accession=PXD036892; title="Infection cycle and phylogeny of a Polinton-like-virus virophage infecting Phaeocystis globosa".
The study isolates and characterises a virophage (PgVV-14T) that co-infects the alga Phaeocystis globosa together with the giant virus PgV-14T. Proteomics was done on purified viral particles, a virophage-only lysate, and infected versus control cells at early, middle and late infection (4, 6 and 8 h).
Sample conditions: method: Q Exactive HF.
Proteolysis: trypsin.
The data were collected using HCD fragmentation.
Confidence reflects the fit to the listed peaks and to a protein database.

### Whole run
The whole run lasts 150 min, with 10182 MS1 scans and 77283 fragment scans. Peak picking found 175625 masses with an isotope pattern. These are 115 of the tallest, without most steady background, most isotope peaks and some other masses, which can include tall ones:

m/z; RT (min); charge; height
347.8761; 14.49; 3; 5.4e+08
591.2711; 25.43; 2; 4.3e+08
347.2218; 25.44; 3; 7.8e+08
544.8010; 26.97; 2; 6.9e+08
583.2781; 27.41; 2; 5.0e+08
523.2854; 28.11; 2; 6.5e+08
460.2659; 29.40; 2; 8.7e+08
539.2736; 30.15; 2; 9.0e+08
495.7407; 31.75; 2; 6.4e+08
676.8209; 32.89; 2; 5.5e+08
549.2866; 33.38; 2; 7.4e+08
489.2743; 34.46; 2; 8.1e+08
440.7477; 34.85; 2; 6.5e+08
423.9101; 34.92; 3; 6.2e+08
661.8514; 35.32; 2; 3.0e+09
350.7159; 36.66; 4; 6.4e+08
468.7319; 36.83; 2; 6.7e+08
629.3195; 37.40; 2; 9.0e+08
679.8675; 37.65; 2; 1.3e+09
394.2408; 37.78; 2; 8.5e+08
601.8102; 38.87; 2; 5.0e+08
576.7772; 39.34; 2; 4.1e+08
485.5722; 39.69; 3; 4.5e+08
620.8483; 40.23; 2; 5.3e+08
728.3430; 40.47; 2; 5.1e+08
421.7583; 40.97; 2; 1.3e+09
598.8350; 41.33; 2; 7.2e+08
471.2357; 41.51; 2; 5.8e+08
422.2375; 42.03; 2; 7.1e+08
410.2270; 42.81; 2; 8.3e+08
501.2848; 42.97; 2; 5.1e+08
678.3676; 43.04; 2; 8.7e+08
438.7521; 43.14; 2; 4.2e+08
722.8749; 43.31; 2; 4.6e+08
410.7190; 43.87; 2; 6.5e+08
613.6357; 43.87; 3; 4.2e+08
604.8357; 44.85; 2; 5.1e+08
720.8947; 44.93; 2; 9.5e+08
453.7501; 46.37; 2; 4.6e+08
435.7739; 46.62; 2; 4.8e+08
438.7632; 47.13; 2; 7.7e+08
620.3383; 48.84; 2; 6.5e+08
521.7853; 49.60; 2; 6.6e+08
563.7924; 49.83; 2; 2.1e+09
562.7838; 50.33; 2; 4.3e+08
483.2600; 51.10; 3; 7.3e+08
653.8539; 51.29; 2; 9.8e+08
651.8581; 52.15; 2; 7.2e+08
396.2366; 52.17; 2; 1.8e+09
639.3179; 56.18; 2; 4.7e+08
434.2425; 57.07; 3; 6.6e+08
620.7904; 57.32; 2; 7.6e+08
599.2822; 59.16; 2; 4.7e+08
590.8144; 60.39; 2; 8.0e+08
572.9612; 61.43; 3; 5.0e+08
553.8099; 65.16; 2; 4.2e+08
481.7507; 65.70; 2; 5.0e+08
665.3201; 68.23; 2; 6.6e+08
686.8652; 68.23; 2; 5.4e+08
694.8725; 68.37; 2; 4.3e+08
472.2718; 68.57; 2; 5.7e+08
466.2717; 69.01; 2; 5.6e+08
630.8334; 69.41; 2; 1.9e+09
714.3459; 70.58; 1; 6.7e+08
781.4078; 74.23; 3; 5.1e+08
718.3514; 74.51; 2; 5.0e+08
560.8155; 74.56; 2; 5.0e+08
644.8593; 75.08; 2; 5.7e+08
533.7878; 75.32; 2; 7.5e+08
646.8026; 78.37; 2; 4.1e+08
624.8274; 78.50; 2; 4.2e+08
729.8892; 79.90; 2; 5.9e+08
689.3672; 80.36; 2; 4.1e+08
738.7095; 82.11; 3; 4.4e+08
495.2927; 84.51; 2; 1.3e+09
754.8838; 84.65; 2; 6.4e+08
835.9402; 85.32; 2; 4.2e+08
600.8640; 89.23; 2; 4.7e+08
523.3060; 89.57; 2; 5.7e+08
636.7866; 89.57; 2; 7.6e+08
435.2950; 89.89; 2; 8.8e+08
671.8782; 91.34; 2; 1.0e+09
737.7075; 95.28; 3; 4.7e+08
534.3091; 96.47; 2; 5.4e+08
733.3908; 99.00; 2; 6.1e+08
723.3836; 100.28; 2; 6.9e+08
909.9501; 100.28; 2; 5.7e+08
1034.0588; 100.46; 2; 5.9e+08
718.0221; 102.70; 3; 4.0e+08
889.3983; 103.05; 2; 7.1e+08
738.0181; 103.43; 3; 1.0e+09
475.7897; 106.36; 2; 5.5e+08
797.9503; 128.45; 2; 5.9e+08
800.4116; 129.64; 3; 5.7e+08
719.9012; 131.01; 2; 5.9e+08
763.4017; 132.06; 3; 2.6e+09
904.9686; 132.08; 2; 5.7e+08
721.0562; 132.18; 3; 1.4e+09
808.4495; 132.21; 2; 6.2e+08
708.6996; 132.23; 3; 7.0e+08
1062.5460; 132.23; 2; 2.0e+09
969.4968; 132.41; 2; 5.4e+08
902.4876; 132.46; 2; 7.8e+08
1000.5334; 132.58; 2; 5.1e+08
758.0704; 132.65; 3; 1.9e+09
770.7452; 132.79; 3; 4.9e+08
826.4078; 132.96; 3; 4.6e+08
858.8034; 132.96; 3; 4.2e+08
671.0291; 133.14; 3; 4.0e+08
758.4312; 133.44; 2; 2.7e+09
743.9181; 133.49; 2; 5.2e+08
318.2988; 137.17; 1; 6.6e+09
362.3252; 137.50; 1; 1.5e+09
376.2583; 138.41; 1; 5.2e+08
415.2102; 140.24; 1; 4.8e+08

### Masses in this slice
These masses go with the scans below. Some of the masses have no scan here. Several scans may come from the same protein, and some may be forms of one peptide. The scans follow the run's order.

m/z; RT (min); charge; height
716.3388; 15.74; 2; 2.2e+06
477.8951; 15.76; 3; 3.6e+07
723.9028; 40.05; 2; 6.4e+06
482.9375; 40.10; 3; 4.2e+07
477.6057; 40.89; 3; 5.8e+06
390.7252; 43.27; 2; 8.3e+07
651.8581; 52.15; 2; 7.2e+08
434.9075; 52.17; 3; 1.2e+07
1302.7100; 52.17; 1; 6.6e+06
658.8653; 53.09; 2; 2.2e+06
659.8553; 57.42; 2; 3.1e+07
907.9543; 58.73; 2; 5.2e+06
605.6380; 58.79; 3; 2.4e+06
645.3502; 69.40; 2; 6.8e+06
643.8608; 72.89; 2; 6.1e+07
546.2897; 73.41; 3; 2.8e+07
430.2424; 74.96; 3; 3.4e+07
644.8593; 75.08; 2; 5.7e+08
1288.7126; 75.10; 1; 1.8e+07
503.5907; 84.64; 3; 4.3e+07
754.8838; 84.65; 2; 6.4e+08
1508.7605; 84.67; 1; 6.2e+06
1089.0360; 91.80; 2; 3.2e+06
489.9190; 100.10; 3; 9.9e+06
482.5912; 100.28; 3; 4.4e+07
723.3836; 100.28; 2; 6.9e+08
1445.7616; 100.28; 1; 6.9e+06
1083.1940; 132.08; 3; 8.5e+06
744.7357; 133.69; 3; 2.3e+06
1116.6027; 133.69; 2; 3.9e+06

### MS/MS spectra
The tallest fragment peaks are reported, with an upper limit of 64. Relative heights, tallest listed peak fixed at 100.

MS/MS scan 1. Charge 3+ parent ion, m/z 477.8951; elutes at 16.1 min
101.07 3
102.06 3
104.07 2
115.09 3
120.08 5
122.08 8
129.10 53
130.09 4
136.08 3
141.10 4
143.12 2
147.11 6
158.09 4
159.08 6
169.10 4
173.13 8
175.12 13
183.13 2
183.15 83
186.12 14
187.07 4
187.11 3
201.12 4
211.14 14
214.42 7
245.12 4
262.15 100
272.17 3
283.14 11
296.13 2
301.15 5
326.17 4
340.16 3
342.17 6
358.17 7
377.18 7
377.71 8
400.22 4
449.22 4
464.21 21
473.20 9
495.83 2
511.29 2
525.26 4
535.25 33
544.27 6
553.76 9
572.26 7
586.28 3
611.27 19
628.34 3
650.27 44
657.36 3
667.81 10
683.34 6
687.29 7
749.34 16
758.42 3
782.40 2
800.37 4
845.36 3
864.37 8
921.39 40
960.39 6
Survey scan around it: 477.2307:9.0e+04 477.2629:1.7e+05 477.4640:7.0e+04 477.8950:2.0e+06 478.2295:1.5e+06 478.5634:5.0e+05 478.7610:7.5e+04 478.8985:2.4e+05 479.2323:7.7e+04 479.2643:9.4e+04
Peak labels:
158.09,y1-17
159.08,internal AS
175.12,y1
183.15,a2
186.12,internal GK
187.07,internal DA
211.14,b2
245.12,y2-17
262.15,y2
301.15,internal DGK
326.17,b3
342.17,b7^2+
358.17,internal DGKG
377.18,y3
400.22,internal KGDV
449.22,b9^2+
464.21,y4
511.29,b5
535.25,y5
553.76,y11^2+
611.27,y12^2+
650.27,y6
667.81,y13^2+
683.34,b7
749.34,y7
782.40,b8
864.37,y8
921.39,y9
Best match: PIDGKGDVDASDSR
Estimated confidence: 0.99
Protein: ATP synthase subunit alpha, chloroplastic (atpA, R9ZVT0, Phaeocystis globosa)

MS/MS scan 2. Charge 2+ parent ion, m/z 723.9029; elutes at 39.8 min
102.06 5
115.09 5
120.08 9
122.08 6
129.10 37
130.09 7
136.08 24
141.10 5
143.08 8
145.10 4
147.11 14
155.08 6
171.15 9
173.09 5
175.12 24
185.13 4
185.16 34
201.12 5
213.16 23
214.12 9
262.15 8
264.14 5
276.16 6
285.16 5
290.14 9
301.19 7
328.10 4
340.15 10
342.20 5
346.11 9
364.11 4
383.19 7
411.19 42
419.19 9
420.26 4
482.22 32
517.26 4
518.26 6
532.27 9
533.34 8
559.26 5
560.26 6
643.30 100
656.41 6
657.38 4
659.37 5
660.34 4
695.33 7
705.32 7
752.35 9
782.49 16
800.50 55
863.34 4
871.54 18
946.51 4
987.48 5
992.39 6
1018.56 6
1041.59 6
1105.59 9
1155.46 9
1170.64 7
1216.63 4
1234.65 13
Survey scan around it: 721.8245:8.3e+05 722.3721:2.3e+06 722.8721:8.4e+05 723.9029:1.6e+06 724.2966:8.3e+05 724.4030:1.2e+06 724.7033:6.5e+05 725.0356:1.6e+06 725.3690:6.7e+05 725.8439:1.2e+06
Peak labels: none
Best match: not identified

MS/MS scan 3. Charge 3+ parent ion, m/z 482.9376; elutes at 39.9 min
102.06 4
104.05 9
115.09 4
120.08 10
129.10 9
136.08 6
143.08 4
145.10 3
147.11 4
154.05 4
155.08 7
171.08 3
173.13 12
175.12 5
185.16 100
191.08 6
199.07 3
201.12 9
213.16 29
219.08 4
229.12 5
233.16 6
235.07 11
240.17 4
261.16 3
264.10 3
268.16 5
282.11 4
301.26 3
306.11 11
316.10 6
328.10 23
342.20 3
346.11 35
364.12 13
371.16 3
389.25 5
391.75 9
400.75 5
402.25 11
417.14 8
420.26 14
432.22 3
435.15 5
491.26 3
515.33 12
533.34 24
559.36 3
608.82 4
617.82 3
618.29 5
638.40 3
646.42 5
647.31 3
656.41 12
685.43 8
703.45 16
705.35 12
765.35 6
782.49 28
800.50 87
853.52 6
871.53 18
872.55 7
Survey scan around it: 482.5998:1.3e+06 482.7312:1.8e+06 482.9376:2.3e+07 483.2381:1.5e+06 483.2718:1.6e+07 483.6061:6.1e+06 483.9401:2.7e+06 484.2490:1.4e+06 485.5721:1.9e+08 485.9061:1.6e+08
Peak labels: none
Best match: no peptide assigned

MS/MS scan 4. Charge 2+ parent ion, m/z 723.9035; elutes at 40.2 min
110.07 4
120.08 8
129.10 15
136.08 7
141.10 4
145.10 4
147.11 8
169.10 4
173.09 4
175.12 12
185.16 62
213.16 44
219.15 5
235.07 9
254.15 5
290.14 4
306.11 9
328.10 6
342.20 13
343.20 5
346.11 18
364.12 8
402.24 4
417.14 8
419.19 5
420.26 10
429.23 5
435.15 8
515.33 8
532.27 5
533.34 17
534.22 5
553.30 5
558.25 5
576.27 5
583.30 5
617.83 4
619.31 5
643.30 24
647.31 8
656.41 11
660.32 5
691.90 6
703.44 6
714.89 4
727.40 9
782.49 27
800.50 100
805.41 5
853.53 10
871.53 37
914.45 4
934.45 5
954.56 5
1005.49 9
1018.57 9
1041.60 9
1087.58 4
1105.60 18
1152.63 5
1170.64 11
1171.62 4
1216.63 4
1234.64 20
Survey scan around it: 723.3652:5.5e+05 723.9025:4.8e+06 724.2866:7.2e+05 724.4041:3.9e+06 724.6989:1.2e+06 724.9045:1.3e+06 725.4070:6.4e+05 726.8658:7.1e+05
Peak labels: none
Best match: no reliable match

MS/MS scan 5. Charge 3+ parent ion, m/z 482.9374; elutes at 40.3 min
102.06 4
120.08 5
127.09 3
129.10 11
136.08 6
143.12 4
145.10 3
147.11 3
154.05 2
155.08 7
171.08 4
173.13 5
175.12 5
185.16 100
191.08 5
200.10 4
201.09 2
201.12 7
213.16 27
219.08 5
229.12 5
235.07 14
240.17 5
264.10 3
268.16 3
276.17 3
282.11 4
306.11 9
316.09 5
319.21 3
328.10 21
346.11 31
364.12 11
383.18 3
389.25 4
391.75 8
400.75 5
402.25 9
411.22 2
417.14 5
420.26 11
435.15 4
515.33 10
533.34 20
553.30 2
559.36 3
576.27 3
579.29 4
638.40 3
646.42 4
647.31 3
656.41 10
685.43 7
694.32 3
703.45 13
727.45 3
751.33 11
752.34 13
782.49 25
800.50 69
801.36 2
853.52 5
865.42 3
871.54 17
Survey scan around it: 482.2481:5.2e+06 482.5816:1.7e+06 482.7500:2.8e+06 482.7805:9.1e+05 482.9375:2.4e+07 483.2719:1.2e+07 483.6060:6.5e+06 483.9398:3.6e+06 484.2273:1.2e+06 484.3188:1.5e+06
Peak labels: none
Best match: no peptide assigned

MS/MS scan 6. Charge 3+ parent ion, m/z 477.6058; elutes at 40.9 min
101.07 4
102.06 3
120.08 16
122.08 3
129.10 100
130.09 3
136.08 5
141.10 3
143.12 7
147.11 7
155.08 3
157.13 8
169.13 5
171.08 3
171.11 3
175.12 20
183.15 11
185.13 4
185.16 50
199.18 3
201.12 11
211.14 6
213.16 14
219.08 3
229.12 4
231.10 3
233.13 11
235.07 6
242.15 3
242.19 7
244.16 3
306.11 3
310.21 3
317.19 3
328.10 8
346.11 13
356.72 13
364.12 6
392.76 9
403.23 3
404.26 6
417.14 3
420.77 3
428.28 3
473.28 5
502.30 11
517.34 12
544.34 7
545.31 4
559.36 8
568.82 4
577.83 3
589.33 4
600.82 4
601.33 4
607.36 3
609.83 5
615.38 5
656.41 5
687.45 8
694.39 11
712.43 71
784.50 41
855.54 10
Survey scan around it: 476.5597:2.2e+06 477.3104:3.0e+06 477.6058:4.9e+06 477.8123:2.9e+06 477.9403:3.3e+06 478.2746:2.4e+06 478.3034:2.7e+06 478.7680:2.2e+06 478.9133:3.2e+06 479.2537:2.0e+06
Peak labels:
102.06,immonium E
129.10,y1-18
130.09,y1-17
147.11,y1
185.16,a2
213.16,b2
306.11,internal SM[+15.9949]A
346.11,internal ESM[+15.9949]-18
364.12,internal ESM[+15.9949]
392.76,y7^2+
404.26,y3
428.28,y8^2+
517.34,y4
545.31,y10^2+
577.83,y11-64^2+
600.82,y11-18^2+
609.83,y11^2+
687.45,y6
784.50,y7
855.54,y8
Best match: LVESM[+15.9949]APGIITRK
Estimated confidence: 0.99
Protein: ATP synthase subunit alpha, chloroplastic (atpA, R9ZVT0, Phaeocystis globosa)

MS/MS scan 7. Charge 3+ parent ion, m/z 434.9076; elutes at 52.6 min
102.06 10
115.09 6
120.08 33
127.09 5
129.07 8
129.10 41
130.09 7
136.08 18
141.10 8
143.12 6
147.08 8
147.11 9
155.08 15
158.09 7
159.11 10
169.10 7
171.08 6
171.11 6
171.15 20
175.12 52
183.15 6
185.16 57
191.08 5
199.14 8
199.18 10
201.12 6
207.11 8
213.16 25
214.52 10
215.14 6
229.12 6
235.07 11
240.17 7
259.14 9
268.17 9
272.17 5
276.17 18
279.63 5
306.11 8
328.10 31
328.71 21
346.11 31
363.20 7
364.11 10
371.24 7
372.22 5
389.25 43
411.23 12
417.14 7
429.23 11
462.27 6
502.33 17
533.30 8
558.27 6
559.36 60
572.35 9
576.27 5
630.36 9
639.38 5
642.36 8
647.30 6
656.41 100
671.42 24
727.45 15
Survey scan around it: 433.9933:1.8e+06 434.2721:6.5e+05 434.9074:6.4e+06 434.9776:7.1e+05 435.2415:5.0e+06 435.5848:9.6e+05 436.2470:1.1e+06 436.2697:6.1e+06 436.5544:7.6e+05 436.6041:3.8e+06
Compared with scan 6, the neutral mass is about 128.09 Da lighter. Shared peaks include that scan's b2. Shifted by that mass, divided by the ion's charge: that scan's y3 to 276.17 (y2 here), y4 to 389.25 (y3 here), y6 to 559.36 (y5 here), y7 to 656.41 (y6 here), y7^2+ to 328.71 (y6^2+ here).
Peak labels:
102.06,immonium E
127.09,internal PG-28
141.10,internal AP-28
143.12,internal GI-28
155.08,internal PG
158.09,y1-17
169.10,internal AP
171.11,internal GI
175.12,y1
185.16,a2
201.12,internal VE-28
213.16,b2
215.14,internal IT
229.12,internal VE
235.07,internal SM[+15.9949]
259.14,y2-17
268.17,internal PGI
276.17,y2
306.11,internal SM[+15.9949]A
328.71,y6^2+
346.11,internal ESM[+15.9949]-18
364.11,internal ESM[+15.9949]
371.24,y3-18
372.22,y3-17
389.25,y3
411.23,b4-18
429.23,b4
502.33,y4
559.36,y5
576.27,b5
639.38,y6-17
647.30,b6
656.41,y6
727.45,y7
Best match: LVESM[+15.9949]APGIITR
Estimated confidence: 0.99
Protein: ATP synthase subunit alpha, chloroplastic (atpA, R9ZVT0, Phaeocystis globosa)

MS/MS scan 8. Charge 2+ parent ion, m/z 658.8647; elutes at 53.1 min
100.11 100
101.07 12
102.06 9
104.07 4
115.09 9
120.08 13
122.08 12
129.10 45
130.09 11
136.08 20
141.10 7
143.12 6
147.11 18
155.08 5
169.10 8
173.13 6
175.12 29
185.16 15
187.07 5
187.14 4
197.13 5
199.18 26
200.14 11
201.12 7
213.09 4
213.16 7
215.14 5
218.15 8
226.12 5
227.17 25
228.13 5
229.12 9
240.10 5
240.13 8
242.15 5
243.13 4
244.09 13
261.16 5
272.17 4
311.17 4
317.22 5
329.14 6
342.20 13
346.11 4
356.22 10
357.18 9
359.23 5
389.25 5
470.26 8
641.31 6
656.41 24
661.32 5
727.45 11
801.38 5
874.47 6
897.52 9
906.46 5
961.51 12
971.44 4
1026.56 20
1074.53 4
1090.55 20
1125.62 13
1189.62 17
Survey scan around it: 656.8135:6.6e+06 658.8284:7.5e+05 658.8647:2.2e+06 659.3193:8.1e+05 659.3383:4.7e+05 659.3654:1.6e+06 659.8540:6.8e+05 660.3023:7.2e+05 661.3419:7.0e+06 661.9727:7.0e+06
Peak labels: none
Best match: not identified

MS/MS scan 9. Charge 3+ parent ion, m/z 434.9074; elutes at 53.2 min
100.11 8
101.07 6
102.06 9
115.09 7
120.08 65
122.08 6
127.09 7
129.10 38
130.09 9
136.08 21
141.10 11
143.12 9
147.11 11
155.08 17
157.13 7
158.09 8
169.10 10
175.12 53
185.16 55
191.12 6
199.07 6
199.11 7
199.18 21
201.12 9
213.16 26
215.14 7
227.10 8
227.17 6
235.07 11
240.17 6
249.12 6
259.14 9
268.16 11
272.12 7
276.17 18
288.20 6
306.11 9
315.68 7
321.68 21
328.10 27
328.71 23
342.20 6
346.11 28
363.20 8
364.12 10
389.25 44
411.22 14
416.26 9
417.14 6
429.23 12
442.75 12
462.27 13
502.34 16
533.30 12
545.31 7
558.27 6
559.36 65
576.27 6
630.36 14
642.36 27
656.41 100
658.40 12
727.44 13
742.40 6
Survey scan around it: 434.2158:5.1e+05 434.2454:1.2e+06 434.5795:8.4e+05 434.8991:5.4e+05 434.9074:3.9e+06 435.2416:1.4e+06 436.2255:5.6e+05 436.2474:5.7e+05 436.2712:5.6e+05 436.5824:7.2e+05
Same precursor as scan 7. Recurring here: that scan's y1, y2, y3, y4, y5, y6, y6^2+ and y7.
Peak labels:
102.06,immonium E
127.09,internal PG-28
141.10,internal AP-28
155.08,internal PG
158.09,y1-17
169.10,internal AP
175.12,y1
185.16,a2
199.18,internal II-28
213.16,b2
215.14,internal IT
227.17,internal II
235.07,internal SM[+15.9949]
259.14,y2-17
268.16,internal PGI
276.17,y2
306.11,internal SM[+15.9949]A
328.71,y6^2+
342.20,b3
346.11,internal ESM[+15.9949]-18
364.12,internal ESM[+15.9949]
389.25,y3
411.22,b4-18
429.23,b4
502.34,y4
559.36,y5
576.27,b5
656.41,y6
727.44,y7
Best match: LVESM[+15.9949]APGIITR
Estimated confidence: 0.99
Protein: ATP synthase subunit alpha, chloroplastic (atpA, R9ZVT0, Phaeocystis globosa)

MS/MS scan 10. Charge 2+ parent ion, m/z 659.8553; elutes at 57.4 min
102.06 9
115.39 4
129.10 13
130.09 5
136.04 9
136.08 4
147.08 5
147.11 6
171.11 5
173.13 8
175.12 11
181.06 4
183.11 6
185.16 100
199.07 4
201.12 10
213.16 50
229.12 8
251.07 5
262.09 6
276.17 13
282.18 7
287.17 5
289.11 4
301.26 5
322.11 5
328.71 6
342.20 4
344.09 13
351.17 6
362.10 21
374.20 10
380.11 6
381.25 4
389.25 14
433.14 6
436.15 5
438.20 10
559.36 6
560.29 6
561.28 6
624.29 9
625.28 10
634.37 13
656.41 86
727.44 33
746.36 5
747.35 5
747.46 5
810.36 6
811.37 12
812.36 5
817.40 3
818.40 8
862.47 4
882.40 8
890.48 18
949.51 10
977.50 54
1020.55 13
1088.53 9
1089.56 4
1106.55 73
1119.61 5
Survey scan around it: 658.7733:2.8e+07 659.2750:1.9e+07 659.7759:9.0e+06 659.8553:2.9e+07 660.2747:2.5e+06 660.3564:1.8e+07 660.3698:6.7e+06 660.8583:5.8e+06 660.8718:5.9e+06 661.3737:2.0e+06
Against scan 7, this peptide measures about 16.00 Da heavier. Recurring here: scan 7's b2, y1, y2, y3, y5, y6, y6^2+ and y7.
Peak labels:
102.06,immonium E
171.11,internal GI
175.12,y1
185.16,a2
201.12,internal VE-28
213.16,b2
229.12,internal VE
251.07,internal SM[+31.9898]
276.17,y2
322.11,internal SM[+31.9898]A
328.71,y6^2+
342.20,b3
362.10,internal ESM[+31.9898]-18
380.11,internal ESM[+31.9898]
381.25,internal PGII
389.25,y3
559.36,y5
656.41,y6
727.44,y7
890.48,y8
977.50,y9
1088.53,y10-18
1106.55,y10
Best match: LVESM[+31.9898]APGIITR
Estimated confidence: 0.90
Protein: ATP synthase subunit alpha, chloroplastic (atpA, R9ZVT0, Phaeocystis globosa)

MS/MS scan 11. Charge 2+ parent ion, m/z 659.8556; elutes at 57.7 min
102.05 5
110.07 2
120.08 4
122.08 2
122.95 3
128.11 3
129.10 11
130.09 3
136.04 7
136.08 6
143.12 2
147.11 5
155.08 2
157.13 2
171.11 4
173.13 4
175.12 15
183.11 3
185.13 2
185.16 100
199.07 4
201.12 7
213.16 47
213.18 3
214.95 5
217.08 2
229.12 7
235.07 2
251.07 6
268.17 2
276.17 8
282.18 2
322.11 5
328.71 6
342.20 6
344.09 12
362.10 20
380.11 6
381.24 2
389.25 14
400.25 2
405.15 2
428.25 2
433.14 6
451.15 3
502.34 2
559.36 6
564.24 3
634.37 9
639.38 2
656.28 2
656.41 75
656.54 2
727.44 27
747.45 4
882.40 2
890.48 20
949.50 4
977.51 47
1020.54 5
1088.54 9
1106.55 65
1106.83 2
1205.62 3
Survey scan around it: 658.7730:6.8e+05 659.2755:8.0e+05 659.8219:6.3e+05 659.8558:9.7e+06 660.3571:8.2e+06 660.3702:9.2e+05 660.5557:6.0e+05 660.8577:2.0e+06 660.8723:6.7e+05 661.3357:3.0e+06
Same precursor as scan 10 and at about the same time. Shared peaks include scan 10's y3, y5, y6, y6^2+, y7, y8, y9 and y10.
Peak labels:
102.05,immonium E
143.12,internal GI-28
155.08,internal PG
171.11,internal GI
175.12,y1
185.16,a2
199.07,internal ES-18
201.12,internal VE-28
213.16,b2
217.08,internal ES
229.12,internal VE
235.07,internal M[+31.9898]A
251.07,internal SM[+31.9898]
268.17,internal PGI
276.17,y2
322.11,internal SM[+31.9898]A
328.71,y6^2+
342.20,b3
362.10,internal ESM[+31.9898]-18
380.11,internal ESM[+31.9898]
389.25,y3
451.15,internal ESM[+31.9898]A
502.34,y4
559.36,y5
639.38,y6-17
656.41,y6
727.44,y7
890.48,y8
977.51,y9
1088.54,y10-18
1106.55,y10
1205.62,y11
Best match: LVESM[+31.9898]APGIITR
Estimated confidence: 0.90
Protein: ATP synthase subunit alpha, chloroplastic (atpA, R9ZVT0, Phaeocystis globosa)

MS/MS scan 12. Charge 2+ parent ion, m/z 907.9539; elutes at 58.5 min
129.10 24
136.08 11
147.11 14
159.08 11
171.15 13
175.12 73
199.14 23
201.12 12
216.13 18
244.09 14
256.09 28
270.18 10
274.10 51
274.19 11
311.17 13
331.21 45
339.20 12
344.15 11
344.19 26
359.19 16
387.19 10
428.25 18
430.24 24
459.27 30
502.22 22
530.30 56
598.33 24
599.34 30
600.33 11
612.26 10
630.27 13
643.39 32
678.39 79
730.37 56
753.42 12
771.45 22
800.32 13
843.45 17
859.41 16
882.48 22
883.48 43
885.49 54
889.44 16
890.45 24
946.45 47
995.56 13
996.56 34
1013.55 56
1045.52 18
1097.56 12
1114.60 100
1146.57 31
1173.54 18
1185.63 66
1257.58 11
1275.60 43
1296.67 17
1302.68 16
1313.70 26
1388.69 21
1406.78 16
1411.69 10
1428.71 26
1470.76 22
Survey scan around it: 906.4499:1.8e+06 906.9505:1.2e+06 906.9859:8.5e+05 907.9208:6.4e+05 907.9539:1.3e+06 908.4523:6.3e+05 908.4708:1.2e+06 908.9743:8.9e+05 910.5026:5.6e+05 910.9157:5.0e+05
Peak labels:
159.08,b2
175.12,y1
244.09,internal DQ
256.09,b3-18
274.10,b3
274.19,y2
331.21,y3
344.15,internal DLD
359.19,a4
387.19,b4
459.27,y4
502.22,b5
530.30,y5
612.26,b6-18
630.27,b6
643.39,y6
771.45,y7
885.49,y8
1013.55,y9
1097.56,y10-17
1114.60,y10
1185.63,y11
1296.67,y12-17
1313.70,y12
1411.69,y13-17
1428.71,y13
Best match: ASDLDQATQNQLAQGVR
Estimated confidence: 0.99
Protein: ATP synthase subunit alpha, chloroplastic (atpA, R9ZVT0, Phaeocystis globosa)

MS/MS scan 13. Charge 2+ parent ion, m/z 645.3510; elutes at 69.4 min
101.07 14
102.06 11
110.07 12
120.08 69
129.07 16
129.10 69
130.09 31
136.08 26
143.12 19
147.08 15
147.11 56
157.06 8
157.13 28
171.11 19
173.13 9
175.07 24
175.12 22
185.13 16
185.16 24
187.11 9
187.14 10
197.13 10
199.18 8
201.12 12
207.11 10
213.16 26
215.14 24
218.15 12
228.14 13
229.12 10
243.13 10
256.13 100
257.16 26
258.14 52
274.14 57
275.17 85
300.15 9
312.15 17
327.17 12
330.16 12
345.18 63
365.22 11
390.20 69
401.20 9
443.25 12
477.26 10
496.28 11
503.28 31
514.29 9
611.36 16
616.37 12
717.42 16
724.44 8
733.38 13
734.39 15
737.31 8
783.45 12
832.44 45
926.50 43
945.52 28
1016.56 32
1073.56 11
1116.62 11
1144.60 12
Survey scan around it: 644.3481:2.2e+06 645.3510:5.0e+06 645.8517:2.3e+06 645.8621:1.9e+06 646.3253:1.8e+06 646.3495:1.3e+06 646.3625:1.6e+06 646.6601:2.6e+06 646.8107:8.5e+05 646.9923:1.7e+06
Peak labels:
101.07,immonium Q
129.10,y1-18
130.09,y1-17
143.12,internal VA-28
147.08,a2
147.11,y1
157.06,b2-18
157.13,internal AI-28
171.11,internal VA
175.07,b2
185.13,internal AI
187.11,internal SV
187.14,internal TI-28
197.13,internal TI-18
201.12,internal ID-28
215.14,internal TI
229.12,internal ID
256.13,b3-18
257.16,y2-18
258.14,y2-17
274.14,b3
275.17,y2
300.15,internal AID
312.15,internal IDT-18
327.17,b4-18
330.16,internal IDT
345.18,b4
390.20,y3
401.20,internal AIDT
443.25,internal IDTI
503.28,y4
616.37,y5
717.42,y6
832.44,y7
945.52,y8
1016.56,y9
Best match: SSVAIDTIIN[+0.9840]QK
Estimated confidence: 0.99
Protein: ATP synthase subunit alpha, chloroplastic (atpA, R9ZVT0, Phaeocystis globosa)

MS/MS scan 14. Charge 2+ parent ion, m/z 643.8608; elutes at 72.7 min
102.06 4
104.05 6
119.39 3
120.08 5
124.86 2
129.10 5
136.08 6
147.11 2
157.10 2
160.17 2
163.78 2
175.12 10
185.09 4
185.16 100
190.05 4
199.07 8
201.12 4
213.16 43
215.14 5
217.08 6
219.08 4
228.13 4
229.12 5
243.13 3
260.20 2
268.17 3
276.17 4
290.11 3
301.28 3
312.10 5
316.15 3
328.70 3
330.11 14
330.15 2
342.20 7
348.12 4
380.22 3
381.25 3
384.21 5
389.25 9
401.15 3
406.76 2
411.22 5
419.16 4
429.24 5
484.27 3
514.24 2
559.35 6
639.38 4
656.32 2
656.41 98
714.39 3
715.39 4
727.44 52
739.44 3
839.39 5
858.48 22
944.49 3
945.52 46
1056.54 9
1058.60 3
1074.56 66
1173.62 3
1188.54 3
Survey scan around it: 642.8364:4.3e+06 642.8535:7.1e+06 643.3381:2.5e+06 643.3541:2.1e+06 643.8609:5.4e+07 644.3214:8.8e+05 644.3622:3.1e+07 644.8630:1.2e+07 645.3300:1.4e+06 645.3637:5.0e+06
Compared with scan 9, the neutral mass is about 15.99 Da lighter. Shared peaks include scan 9's b4, y1, y2, y3, y5, y6, y6^2+ and y7.
Peak labels:
102.06,immonium E
104.05,immonium M
175.12,y1
185.16,a2
199.07,internal ES-18
201.12,internal VE-28
213.16,b2
215.14,internal IT
217.08,internal ES
219.08,internal SM
229.12,internal VE
268.17,internal PGI
276.17,y2
290.11,internal SMA
316.15,internal VES
328.70,y6^2+
330.11,internal ESM-18
342.20,b3
348.12,internal ESM
381.25,internal PGII
389.25,y3
411.22,b4-18
419.16,internal ESMA
429.24,b4
559.35,y5
639.38,y6-17
656.41,y6
727.44,y7
858.48,y8
945.52,y9
1056.54,y10-18
1074.56,y10
1173.62,y11
Best match: LVESMAPGIITR
Estimated confidence: 0.99
Protein: ATP synthase subunit alpha, chloroplastic (atpA, R9ZVT0, Phaeocystis globosa)

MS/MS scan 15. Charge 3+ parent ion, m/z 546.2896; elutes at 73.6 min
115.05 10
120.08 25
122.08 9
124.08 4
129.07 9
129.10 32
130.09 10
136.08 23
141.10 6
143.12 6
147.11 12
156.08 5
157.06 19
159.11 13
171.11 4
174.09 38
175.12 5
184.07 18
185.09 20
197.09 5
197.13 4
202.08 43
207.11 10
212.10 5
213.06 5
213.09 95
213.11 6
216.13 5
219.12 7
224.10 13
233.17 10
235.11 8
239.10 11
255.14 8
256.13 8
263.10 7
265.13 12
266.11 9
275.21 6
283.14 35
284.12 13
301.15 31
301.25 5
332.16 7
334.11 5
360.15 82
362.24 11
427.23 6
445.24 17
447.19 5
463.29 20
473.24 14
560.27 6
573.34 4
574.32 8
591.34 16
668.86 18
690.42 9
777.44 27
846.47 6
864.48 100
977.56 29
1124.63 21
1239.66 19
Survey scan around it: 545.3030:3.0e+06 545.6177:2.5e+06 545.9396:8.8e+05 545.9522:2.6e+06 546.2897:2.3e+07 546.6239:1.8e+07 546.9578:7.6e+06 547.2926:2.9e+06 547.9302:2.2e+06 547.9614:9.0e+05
Peak labels:
120.08,immonium F
129.10,y1-18
130.09,y1-17
147.11,y1
174.09,a2
184.07,b2-18
185.09,internal PD-28
197.13,internal VP
202.08,b2
213.09,internal PD
216.13,internal SK
235.11,internal DF-28
263.10,internal DF
275.21,y2
283.14,b3-18
284.12,b3-17
301.15,b3
360.15,internal PDF
362.24,y3
463.29,y4
473.24,internal PDFI
560.27,internal PDFIS
573.34,y5-18
574.32,y5-17
591.34,y5
668.86,y12^2+
690.42,y6
777.44,y7
846.47,y8-18
864.48,y8
977.56,y9
1124.63,y10
1239.66,y11
Best match: NSVPDFISSVQTSKK
Estimated confidence: 0.99
Protein: ATP synthase subunit alpha, chloroplastic (atpA, R9ZVT0, Phaeocystis globosa)

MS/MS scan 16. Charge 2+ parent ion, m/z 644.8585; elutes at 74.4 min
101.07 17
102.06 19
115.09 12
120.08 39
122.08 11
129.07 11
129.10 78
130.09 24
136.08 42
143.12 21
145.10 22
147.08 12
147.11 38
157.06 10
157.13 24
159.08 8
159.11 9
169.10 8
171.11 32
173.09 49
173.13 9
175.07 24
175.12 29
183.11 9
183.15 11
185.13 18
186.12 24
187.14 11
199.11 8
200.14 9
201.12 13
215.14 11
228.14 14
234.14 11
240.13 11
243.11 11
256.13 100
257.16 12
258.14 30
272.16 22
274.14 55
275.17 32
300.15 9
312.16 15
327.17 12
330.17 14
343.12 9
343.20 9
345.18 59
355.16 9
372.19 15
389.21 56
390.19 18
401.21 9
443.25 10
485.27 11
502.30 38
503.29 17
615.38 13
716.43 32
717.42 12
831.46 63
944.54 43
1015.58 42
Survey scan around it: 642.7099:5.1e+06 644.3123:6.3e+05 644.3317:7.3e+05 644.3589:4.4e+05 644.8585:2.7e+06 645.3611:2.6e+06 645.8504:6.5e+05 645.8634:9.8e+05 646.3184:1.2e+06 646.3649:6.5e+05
Compared with scan 13, the neutral mass is about 0.98 Da lighter. The peaks in common include that scan's b2, b3, b4, y1 and y2. Shifted by that mass: that scan's y3 to 389.21, y4 to 502.30, y5 to 615.38, y6 to 716.43, y7 to 831.46.
Peak labels:
101.07,immonium Q
129.10,y1-18
130.09,y1-17
143.12,internal VA-28
147.08,a2
147.11,y1
157.06,b2-18
157.13,internal AI-28
171.11,internal VA
175.07,b2
185.13,internal AI
187.14,internal TI-28
200.14,internal IN-28
215.14,internal TI
228.14,internal IN
243.11,internal NQ
256.13,b3-18
257.16,y2-18
258.14,y2-17
274.14,b3
275.17,y2
300.15,internal AID
312.16,internal IDT-18
327.17,b4-18
330.17,internal IDT
345.18,b4
372.19,y3-17
389.21,y3
443.25,internal IDTI
485.27,y4-17
502.30,y4
615.38,y5
716.43,y6
831.46,y7
944.54,y8
1015.58,y9
Best match: SSVAIDTIINQK
Estimated confidence: 0.99
Protein: ATP synthase subunit alpha, chloroplastic (atpA, R9ZVT0, Phaeocystis globosa)

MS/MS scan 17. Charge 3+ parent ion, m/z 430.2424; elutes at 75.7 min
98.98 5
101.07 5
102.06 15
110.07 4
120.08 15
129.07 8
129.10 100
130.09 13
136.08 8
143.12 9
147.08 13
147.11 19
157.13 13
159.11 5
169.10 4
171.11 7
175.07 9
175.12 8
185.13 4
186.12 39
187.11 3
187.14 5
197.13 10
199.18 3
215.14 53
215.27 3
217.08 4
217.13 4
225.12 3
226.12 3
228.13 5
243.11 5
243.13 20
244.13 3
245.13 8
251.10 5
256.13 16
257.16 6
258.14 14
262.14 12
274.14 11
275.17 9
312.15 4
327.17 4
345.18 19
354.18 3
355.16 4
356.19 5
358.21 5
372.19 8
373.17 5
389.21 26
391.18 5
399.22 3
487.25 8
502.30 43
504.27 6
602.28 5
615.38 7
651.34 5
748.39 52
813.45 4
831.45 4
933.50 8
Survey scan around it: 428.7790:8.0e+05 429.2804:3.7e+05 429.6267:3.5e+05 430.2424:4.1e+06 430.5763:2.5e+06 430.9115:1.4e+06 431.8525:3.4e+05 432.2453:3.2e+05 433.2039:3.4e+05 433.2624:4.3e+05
The same neutral mass as scan 16, in a different charge state. The peaks in common include that scan's b3, b4, y1, y2, y3, y4, y5 and y7.
Peak labels:
101.07,immonium Q
129.10,y1-18
130.09,y1-17
147.08,a2
147.11,y1
175.07,b2
256.13,b3-18
257.16,y2-18
258.14,y2-17
274.14,b3
275.17,y2
327.17,b4-18
345.18,b4
356.19,internal INQ
372.19,y3-17
389.21,y3
399.22,internal VAID
502.30,y4
615.38,y5
813.45,y7-18
831.45,y7
Best match: SSVAIDTIINQK
Estimated confidence: 0.99
Protein: ATP synthase subunit alpha, chloroplastic (atpA, R9ZVT0, Phaeocystis globosa)

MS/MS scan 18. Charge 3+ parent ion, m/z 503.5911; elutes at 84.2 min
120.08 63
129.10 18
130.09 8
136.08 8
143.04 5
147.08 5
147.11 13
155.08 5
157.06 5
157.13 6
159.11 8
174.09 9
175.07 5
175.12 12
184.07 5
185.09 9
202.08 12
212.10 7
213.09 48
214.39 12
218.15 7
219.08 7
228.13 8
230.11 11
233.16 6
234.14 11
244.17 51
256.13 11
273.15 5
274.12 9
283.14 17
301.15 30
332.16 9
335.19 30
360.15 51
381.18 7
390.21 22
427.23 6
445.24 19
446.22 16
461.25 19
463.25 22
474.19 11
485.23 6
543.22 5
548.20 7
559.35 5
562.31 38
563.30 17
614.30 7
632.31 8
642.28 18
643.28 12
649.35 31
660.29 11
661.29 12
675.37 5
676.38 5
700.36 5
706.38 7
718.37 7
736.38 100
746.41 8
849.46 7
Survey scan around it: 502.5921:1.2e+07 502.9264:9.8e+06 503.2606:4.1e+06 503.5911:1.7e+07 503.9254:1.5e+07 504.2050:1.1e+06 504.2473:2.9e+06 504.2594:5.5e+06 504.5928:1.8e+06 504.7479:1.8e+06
Against scan 15, this peptide measures about 128.10 Da lighter. Shared peaks include scan 15's b2, b3 and y1. Moved by the same mass: scan 15's y3 to 234.14 (y2 here), y4 to 335.19 (y3 here), y5 to 463.25 (y4 here), y7 to 649.35 (y6 here), y8 to 736.38 (y7 here).
Peak labels:
120.08,immonium F
129.10,y1-18
130.09,y1-17
147.08,internal SS-28
147.11,y1
157.06,internal SS-18
174.09,a2
175.07,internal SS
184.07,b2-18
185.09,internal PD-28
202.08,b2
212.10,internal QT-18
213.09,internal PD
228.13,internal VQ
230.11,internal QT
234.14,y2
273.15,a3
283.14,b3-18
301.15,b3
335.19,y3
360.15,internal PDF
381.18,b4-17
445.24,y4-18
446.22,y4-17
463.25,y4
642.28,b6-18
643.28,b6-17
649.35,y6
660.29,b6
718.37,y7-18
736.38,y7
849.46,y8
Best match: NSVPDFISSVQTSK
Estimated confidence: 0.99
Protein: ATP synthase subunit alpha, chloroplastic (atpA, R9ZVT0, Phaeocystis globosa)
Likely interfering peptide: M[+15.9949]AAEEIVALTAGGTR [z=3] - y1 175.12, b2 219.08, y4 390.21, y5 461.25, b5 548.20, y8 746.41

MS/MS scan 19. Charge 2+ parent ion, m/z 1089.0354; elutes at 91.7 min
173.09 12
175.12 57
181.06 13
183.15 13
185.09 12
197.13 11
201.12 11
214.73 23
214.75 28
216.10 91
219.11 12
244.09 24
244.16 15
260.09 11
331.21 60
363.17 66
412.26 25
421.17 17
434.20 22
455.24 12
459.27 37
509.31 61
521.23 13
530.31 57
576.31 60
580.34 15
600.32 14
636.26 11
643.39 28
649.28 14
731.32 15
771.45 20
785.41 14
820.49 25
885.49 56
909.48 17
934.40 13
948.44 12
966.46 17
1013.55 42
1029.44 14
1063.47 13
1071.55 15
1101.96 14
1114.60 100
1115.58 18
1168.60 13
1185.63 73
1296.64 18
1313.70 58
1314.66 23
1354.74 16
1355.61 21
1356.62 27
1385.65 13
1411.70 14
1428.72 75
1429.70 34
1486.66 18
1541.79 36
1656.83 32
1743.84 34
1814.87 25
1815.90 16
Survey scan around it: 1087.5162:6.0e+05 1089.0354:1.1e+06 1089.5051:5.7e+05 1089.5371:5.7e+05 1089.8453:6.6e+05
Relative to scan 12, the neutral mass is about 362.16 Da heavier. Recurring here: scan 12's y6, y7, y8, y9, y10, y11, y12 and y13. Moved by the same mass: scan 12's b2 to 521.23 (b5 here), b3 to 636.26 (b6 here).
Peak labels:
173.09,internal AT
175.12,y1
216.10,b2
219.11,internal FA
244.09,internal DQ
331.21,y3
363.17,b3
421.17,internal FASD
434.20,b4
459.27,y4
521.23,b5
530.31,y5
636.26,b6
643.39,y6
731.32,b7-18
771.45,y7
885.49,y8
1013.55,y9
1063.47,b10
1114.60,y10
1168.60,y11-17
1185.63,y11
1313.70,y12
1411.70,y13-17
1428.72,y13
1541.79,y14
1656.83,y15
1743.84,y16
1814.87,y17
Best match: SQFASDLDQATQNQLAQGVR
Estimated confidence: 0.99
Protein: ATP synthase subunit alpha, chloroplastic (atpA, R9ZVT0, Phaeocystis globosa)

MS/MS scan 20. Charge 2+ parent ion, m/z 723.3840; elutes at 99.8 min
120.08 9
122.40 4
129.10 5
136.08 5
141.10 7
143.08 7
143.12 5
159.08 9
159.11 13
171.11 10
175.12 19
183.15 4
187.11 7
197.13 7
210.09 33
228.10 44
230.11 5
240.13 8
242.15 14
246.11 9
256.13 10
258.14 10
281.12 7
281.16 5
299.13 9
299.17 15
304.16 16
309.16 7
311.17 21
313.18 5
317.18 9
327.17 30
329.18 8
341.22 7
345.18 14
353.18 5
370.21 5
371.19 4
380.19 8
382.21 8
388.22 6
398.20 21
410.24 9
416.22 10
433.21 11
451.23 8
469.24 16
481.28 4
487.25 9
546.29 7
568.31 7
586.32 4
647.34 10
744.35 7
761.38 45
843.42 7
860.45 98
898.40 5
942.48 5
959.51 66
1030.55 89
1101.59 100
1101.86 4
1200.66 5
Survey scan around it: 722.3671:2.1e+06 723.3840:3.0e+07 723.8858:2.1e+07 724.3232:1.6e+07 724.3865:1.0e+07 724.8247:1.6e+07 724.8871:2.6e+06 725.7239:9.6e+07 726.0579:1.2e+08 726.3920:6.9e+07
Peak labels:
143.08,internal AA
143.12,internal VA-28
159.08,b2
159.11,internal SV-28
171.11,internal VA
175.12,y1
187.11,internal SV
228.10,b3-18
240.13,internal SVA-18
242.15,internal VAA
246.11,b3
258.14,internal SVA
304.16,y2
311.17,internal NTL-18
313.18,internal VVN
317.18,a4
327.17,b4-18
329.18,internal NTL
341.22,internal VAAV
345.18,b4
388.22,a5
398.20,b5-18
416.22,b5
433.21,y3
469.24,b6-18
487.25,b6
546.29,y4
568.31,b7-18
586.32,b7
647.34,y5
744.35,y6-17
761.38,y6
843.42,y7-17
860.45,y7
942.48,y8-17
959.51,y8
1030.55,y9
1101.59,y10
1200.66,y11
Best match: ASSVAAVVNTLEER
Estimated confidence: 0.99
Protein: ATP synthase subunit alpha, chloroplastic (atpA, R9ZVT0, Phaeocystis globosa)

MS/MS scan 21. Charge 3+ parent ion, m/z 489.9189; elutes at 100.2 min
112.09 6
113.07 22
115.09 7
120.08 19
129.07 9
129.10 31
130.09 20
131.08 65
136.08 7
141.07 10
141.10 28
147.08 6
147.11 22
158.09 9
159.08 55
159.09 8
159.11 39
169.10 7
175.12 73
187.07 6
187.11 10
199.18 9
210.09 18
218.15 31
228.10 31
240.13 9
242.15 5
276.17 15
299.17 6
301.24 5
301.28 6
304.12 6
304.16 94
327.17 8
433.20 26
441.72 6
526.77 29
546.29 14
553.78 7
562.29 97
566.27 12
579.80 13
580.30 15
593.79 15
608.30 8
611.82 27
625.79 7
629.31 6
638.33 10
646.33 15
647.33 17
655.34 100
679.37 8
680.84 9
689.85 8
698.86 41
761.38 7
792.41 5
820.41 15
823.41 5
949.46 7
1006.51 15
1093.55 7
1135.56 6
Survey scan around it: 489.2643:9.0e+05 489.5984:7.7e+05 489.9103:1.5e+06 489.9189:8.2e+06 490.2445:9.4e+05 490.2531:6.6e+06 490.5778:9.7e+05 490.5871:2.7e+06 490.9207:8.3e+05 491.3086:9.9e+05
Peak labels: none
Best match: not identified

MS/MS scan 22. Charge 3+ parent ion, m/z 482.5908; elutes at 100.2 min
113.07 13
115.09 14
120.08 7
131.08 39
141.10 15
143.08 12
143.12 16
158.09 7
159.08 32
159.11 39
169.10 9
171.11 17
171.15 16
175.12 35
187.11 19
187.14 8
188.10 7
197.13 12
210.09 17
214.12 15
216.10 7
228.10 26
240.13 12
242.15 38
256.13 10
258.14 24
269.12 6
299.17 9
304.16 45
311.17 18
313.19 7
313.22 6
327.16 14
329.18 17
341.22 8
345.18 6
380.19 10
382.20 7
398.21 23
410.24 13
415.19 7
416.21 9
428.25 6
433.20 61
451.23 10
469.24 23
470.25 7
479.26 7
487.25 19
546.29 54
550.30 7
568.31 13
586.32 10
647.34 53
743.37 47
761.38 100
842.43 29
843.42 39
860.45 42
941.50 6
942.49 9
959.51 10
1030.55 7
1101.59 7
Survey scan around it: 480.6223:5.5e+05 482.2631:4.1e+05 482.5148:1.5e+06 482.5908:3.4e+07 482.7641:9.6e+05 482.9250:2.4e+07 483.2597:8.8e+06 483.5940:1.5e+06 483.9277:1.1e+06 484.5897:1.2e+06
Same neutral mass as scan 20, at another charge and at about the same time. Shared peaks include scan 20's y3, y4, y5, y6, y7, y8, y9 and y10.
Peak labels:
115.09,internal AA-28
131.08,a2
143.08,internal AA
143.12,internal VA-28
158.09,y1-17
159.08,b2
159.11,internal SV-28
169.10,internal SV-18
171.11,internal VA
175.12,y1
187.11,internal SV
188.10,internal NT-28
214.12,internal VN
216.10,internal NT
228.10,b3-18
240.13,internal SVA-18
242.15,internal VAA
258.14,internal SVA
304.16,y2
311.17,internal NTL-18
313.19,internal VVN
327.16,b4-18
329.18,internal NTL
341.22,internal VAAV
345.18,b4
398.21,b5-18
415.19,y3-18
416.21,b5
428.25,internal VNTL
433.20,y3
469.24,b6-18
487.25,b6
546.29,y4
568.31,b7-18
586.32,b7
647.34,y5
743.37,y6-18
761.38,y6
842.43,y7-18
843.42,y7-17
860.45,y7
941.50,y8-18
942.49,y8-17
959.51,y8
1030.55,y9
1101.59,y10
Best match: ASSVAAVVNTLEER
Estimated confidence: 0.99
Protein: ATP synthase subunit alpha, chloroplastic (atpA, R9ZVT0, Phaeocystis globosa)

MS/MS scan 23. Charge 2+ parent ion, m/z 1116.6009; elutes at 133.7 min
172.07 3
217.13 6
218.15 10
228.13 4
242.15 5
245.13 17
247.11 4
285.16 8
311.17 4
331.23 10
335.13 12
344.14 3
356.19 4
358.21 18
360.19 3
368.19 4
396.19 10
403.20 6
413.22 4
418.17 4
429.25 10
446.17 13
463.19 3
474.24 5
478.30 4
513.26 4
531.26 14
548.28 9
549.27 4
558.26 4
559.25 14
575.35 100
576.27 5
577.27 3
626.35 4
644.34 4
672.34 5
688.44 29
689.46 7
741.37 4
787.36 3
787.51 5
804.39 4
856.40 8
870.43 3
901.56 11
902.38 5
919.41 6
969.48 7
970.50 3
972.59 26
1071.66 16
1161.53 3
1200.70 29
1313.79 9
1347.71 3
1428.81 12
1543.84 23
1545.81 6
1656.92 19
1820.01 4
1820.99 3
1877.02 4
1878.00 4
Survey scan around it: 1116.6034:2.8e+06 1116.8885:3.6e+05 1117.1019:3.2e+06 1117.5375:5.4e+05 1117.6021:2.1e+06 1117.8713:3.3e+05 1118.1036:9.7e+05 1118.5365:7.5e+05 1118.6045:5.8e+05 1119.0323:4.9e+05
Peak labels:
172.07,internal NG
217.13,internal PF-28
218.15,y2
228.13,internal IN
242.15,b3
245.13,internal PF
285.16,internal GIN
331.23,y3
335.13,internal NGY
344.14,internal LDD
356.19,b4
358.21,internal LPF
396.19,b5-17
413.22,b5
429.25,internal PFIA
478.30,y4
548.28,a6
558.26,b6-18
559.25,b6-17
575.35,y5
576.27,b6
672.34,b7-17
688.44,y6
787.36,b8-17
787.51,y7
804.39,b8
919.41,b9
972.59,y9
1071.66,y10
1161.53,b11
1200.70,y11
1313.79,y12
1428.81,y13
1543.84,y14
1656.92,y15
1877.02,y17
Best match: AGINGYLDDIEVANVLPFIAK
Estimated confidence: 0.99
Protein: ATP synthase subunit alpha, chloroplastic (atpA, R9ZVT0, Phaeocystis globosa)

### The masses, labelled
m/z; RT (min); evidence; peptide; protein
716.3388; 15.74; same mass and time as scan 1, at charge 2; PIDGKGDVDASDSR; atpA
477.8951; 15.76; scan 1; PIDGKGDVDASDSR; atpA
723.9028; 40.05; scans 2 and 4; unassigned; -
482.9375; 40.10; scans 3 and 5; unassigned; -
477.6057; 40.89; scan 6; LVESM[+15.9949]APGIITRK; atpA
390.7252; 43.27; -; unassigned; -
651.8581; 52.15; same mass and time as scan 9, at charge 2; LVESM[+15.9949]APGIITR; atpA
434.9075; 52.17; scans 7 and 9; LVESM[+15.9949]APGIITR; atpA
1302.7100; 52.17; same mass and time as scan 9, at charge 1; LVESM[+15.9949]APGIITR; atpA
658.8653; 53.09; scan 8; unassigned; -
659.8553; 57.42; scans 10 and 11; LVESM[+31.9898]APGIITR; atpA
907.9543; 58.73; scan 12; ASDLDQATQNQLAQGVR; atpA
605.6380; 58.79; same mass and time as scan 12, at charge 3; ASDLDQATQNQLAQGVR; atpA
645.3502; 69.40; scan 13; SSVAIDTIIN[+0.9840]QK; atpA
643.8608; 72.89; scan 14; LVESMAPGIITR; atpA
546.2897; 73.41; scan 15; NSVPDFISSVQTSKK; atpA
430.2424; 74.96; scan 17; SSVAIDTIINQK; atpA
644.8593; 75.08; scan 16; SSVAIDTIINQK; atpA
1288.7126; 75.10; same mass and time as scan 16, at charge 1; SSVAIDTIINQK; atpA
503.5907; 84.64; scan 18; NSVPDFISSVQTSK; atpA
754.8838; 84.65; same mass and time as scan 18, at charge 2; NSVPDFISSVQTSK; atpA
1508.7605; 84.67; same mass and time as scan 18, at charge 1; NSVPDFISSVQTSK; atpA
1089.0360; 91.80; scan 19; SQFASDLDQATQNQLAQGVR; atpA
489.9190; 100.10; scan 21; unassigned; -
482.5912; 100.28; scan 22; ASSVAAVVNTLEER; atpA
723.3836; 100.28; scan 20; ASSVAAVVNTLEER; atpA
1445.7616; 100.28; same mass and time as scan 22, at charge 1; ASSVAAVVNTLEER; atpA
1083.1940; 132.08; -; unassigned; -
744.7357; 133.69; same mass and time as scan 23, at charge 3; AGINGYLDDIEVANVLPFIAK; atpA
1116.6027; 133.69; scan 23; AGINGYLDDIEVANVLPFIAK; atpA

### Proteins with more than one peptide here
- Scans 1, 6, 7, 9, 10, 11, 12, 13, 14, 15, 16, 17, 18, 19, 20, 22 and 23: 10 peptides of ATP synthase subunit alpha, chloroplastic (atpA, R9ZVT0, Phaeocystis globosa). These scans cover residues 115-141, 177-188, 203-216, 397-416, 440-460 and 467-481 of its 501 residues.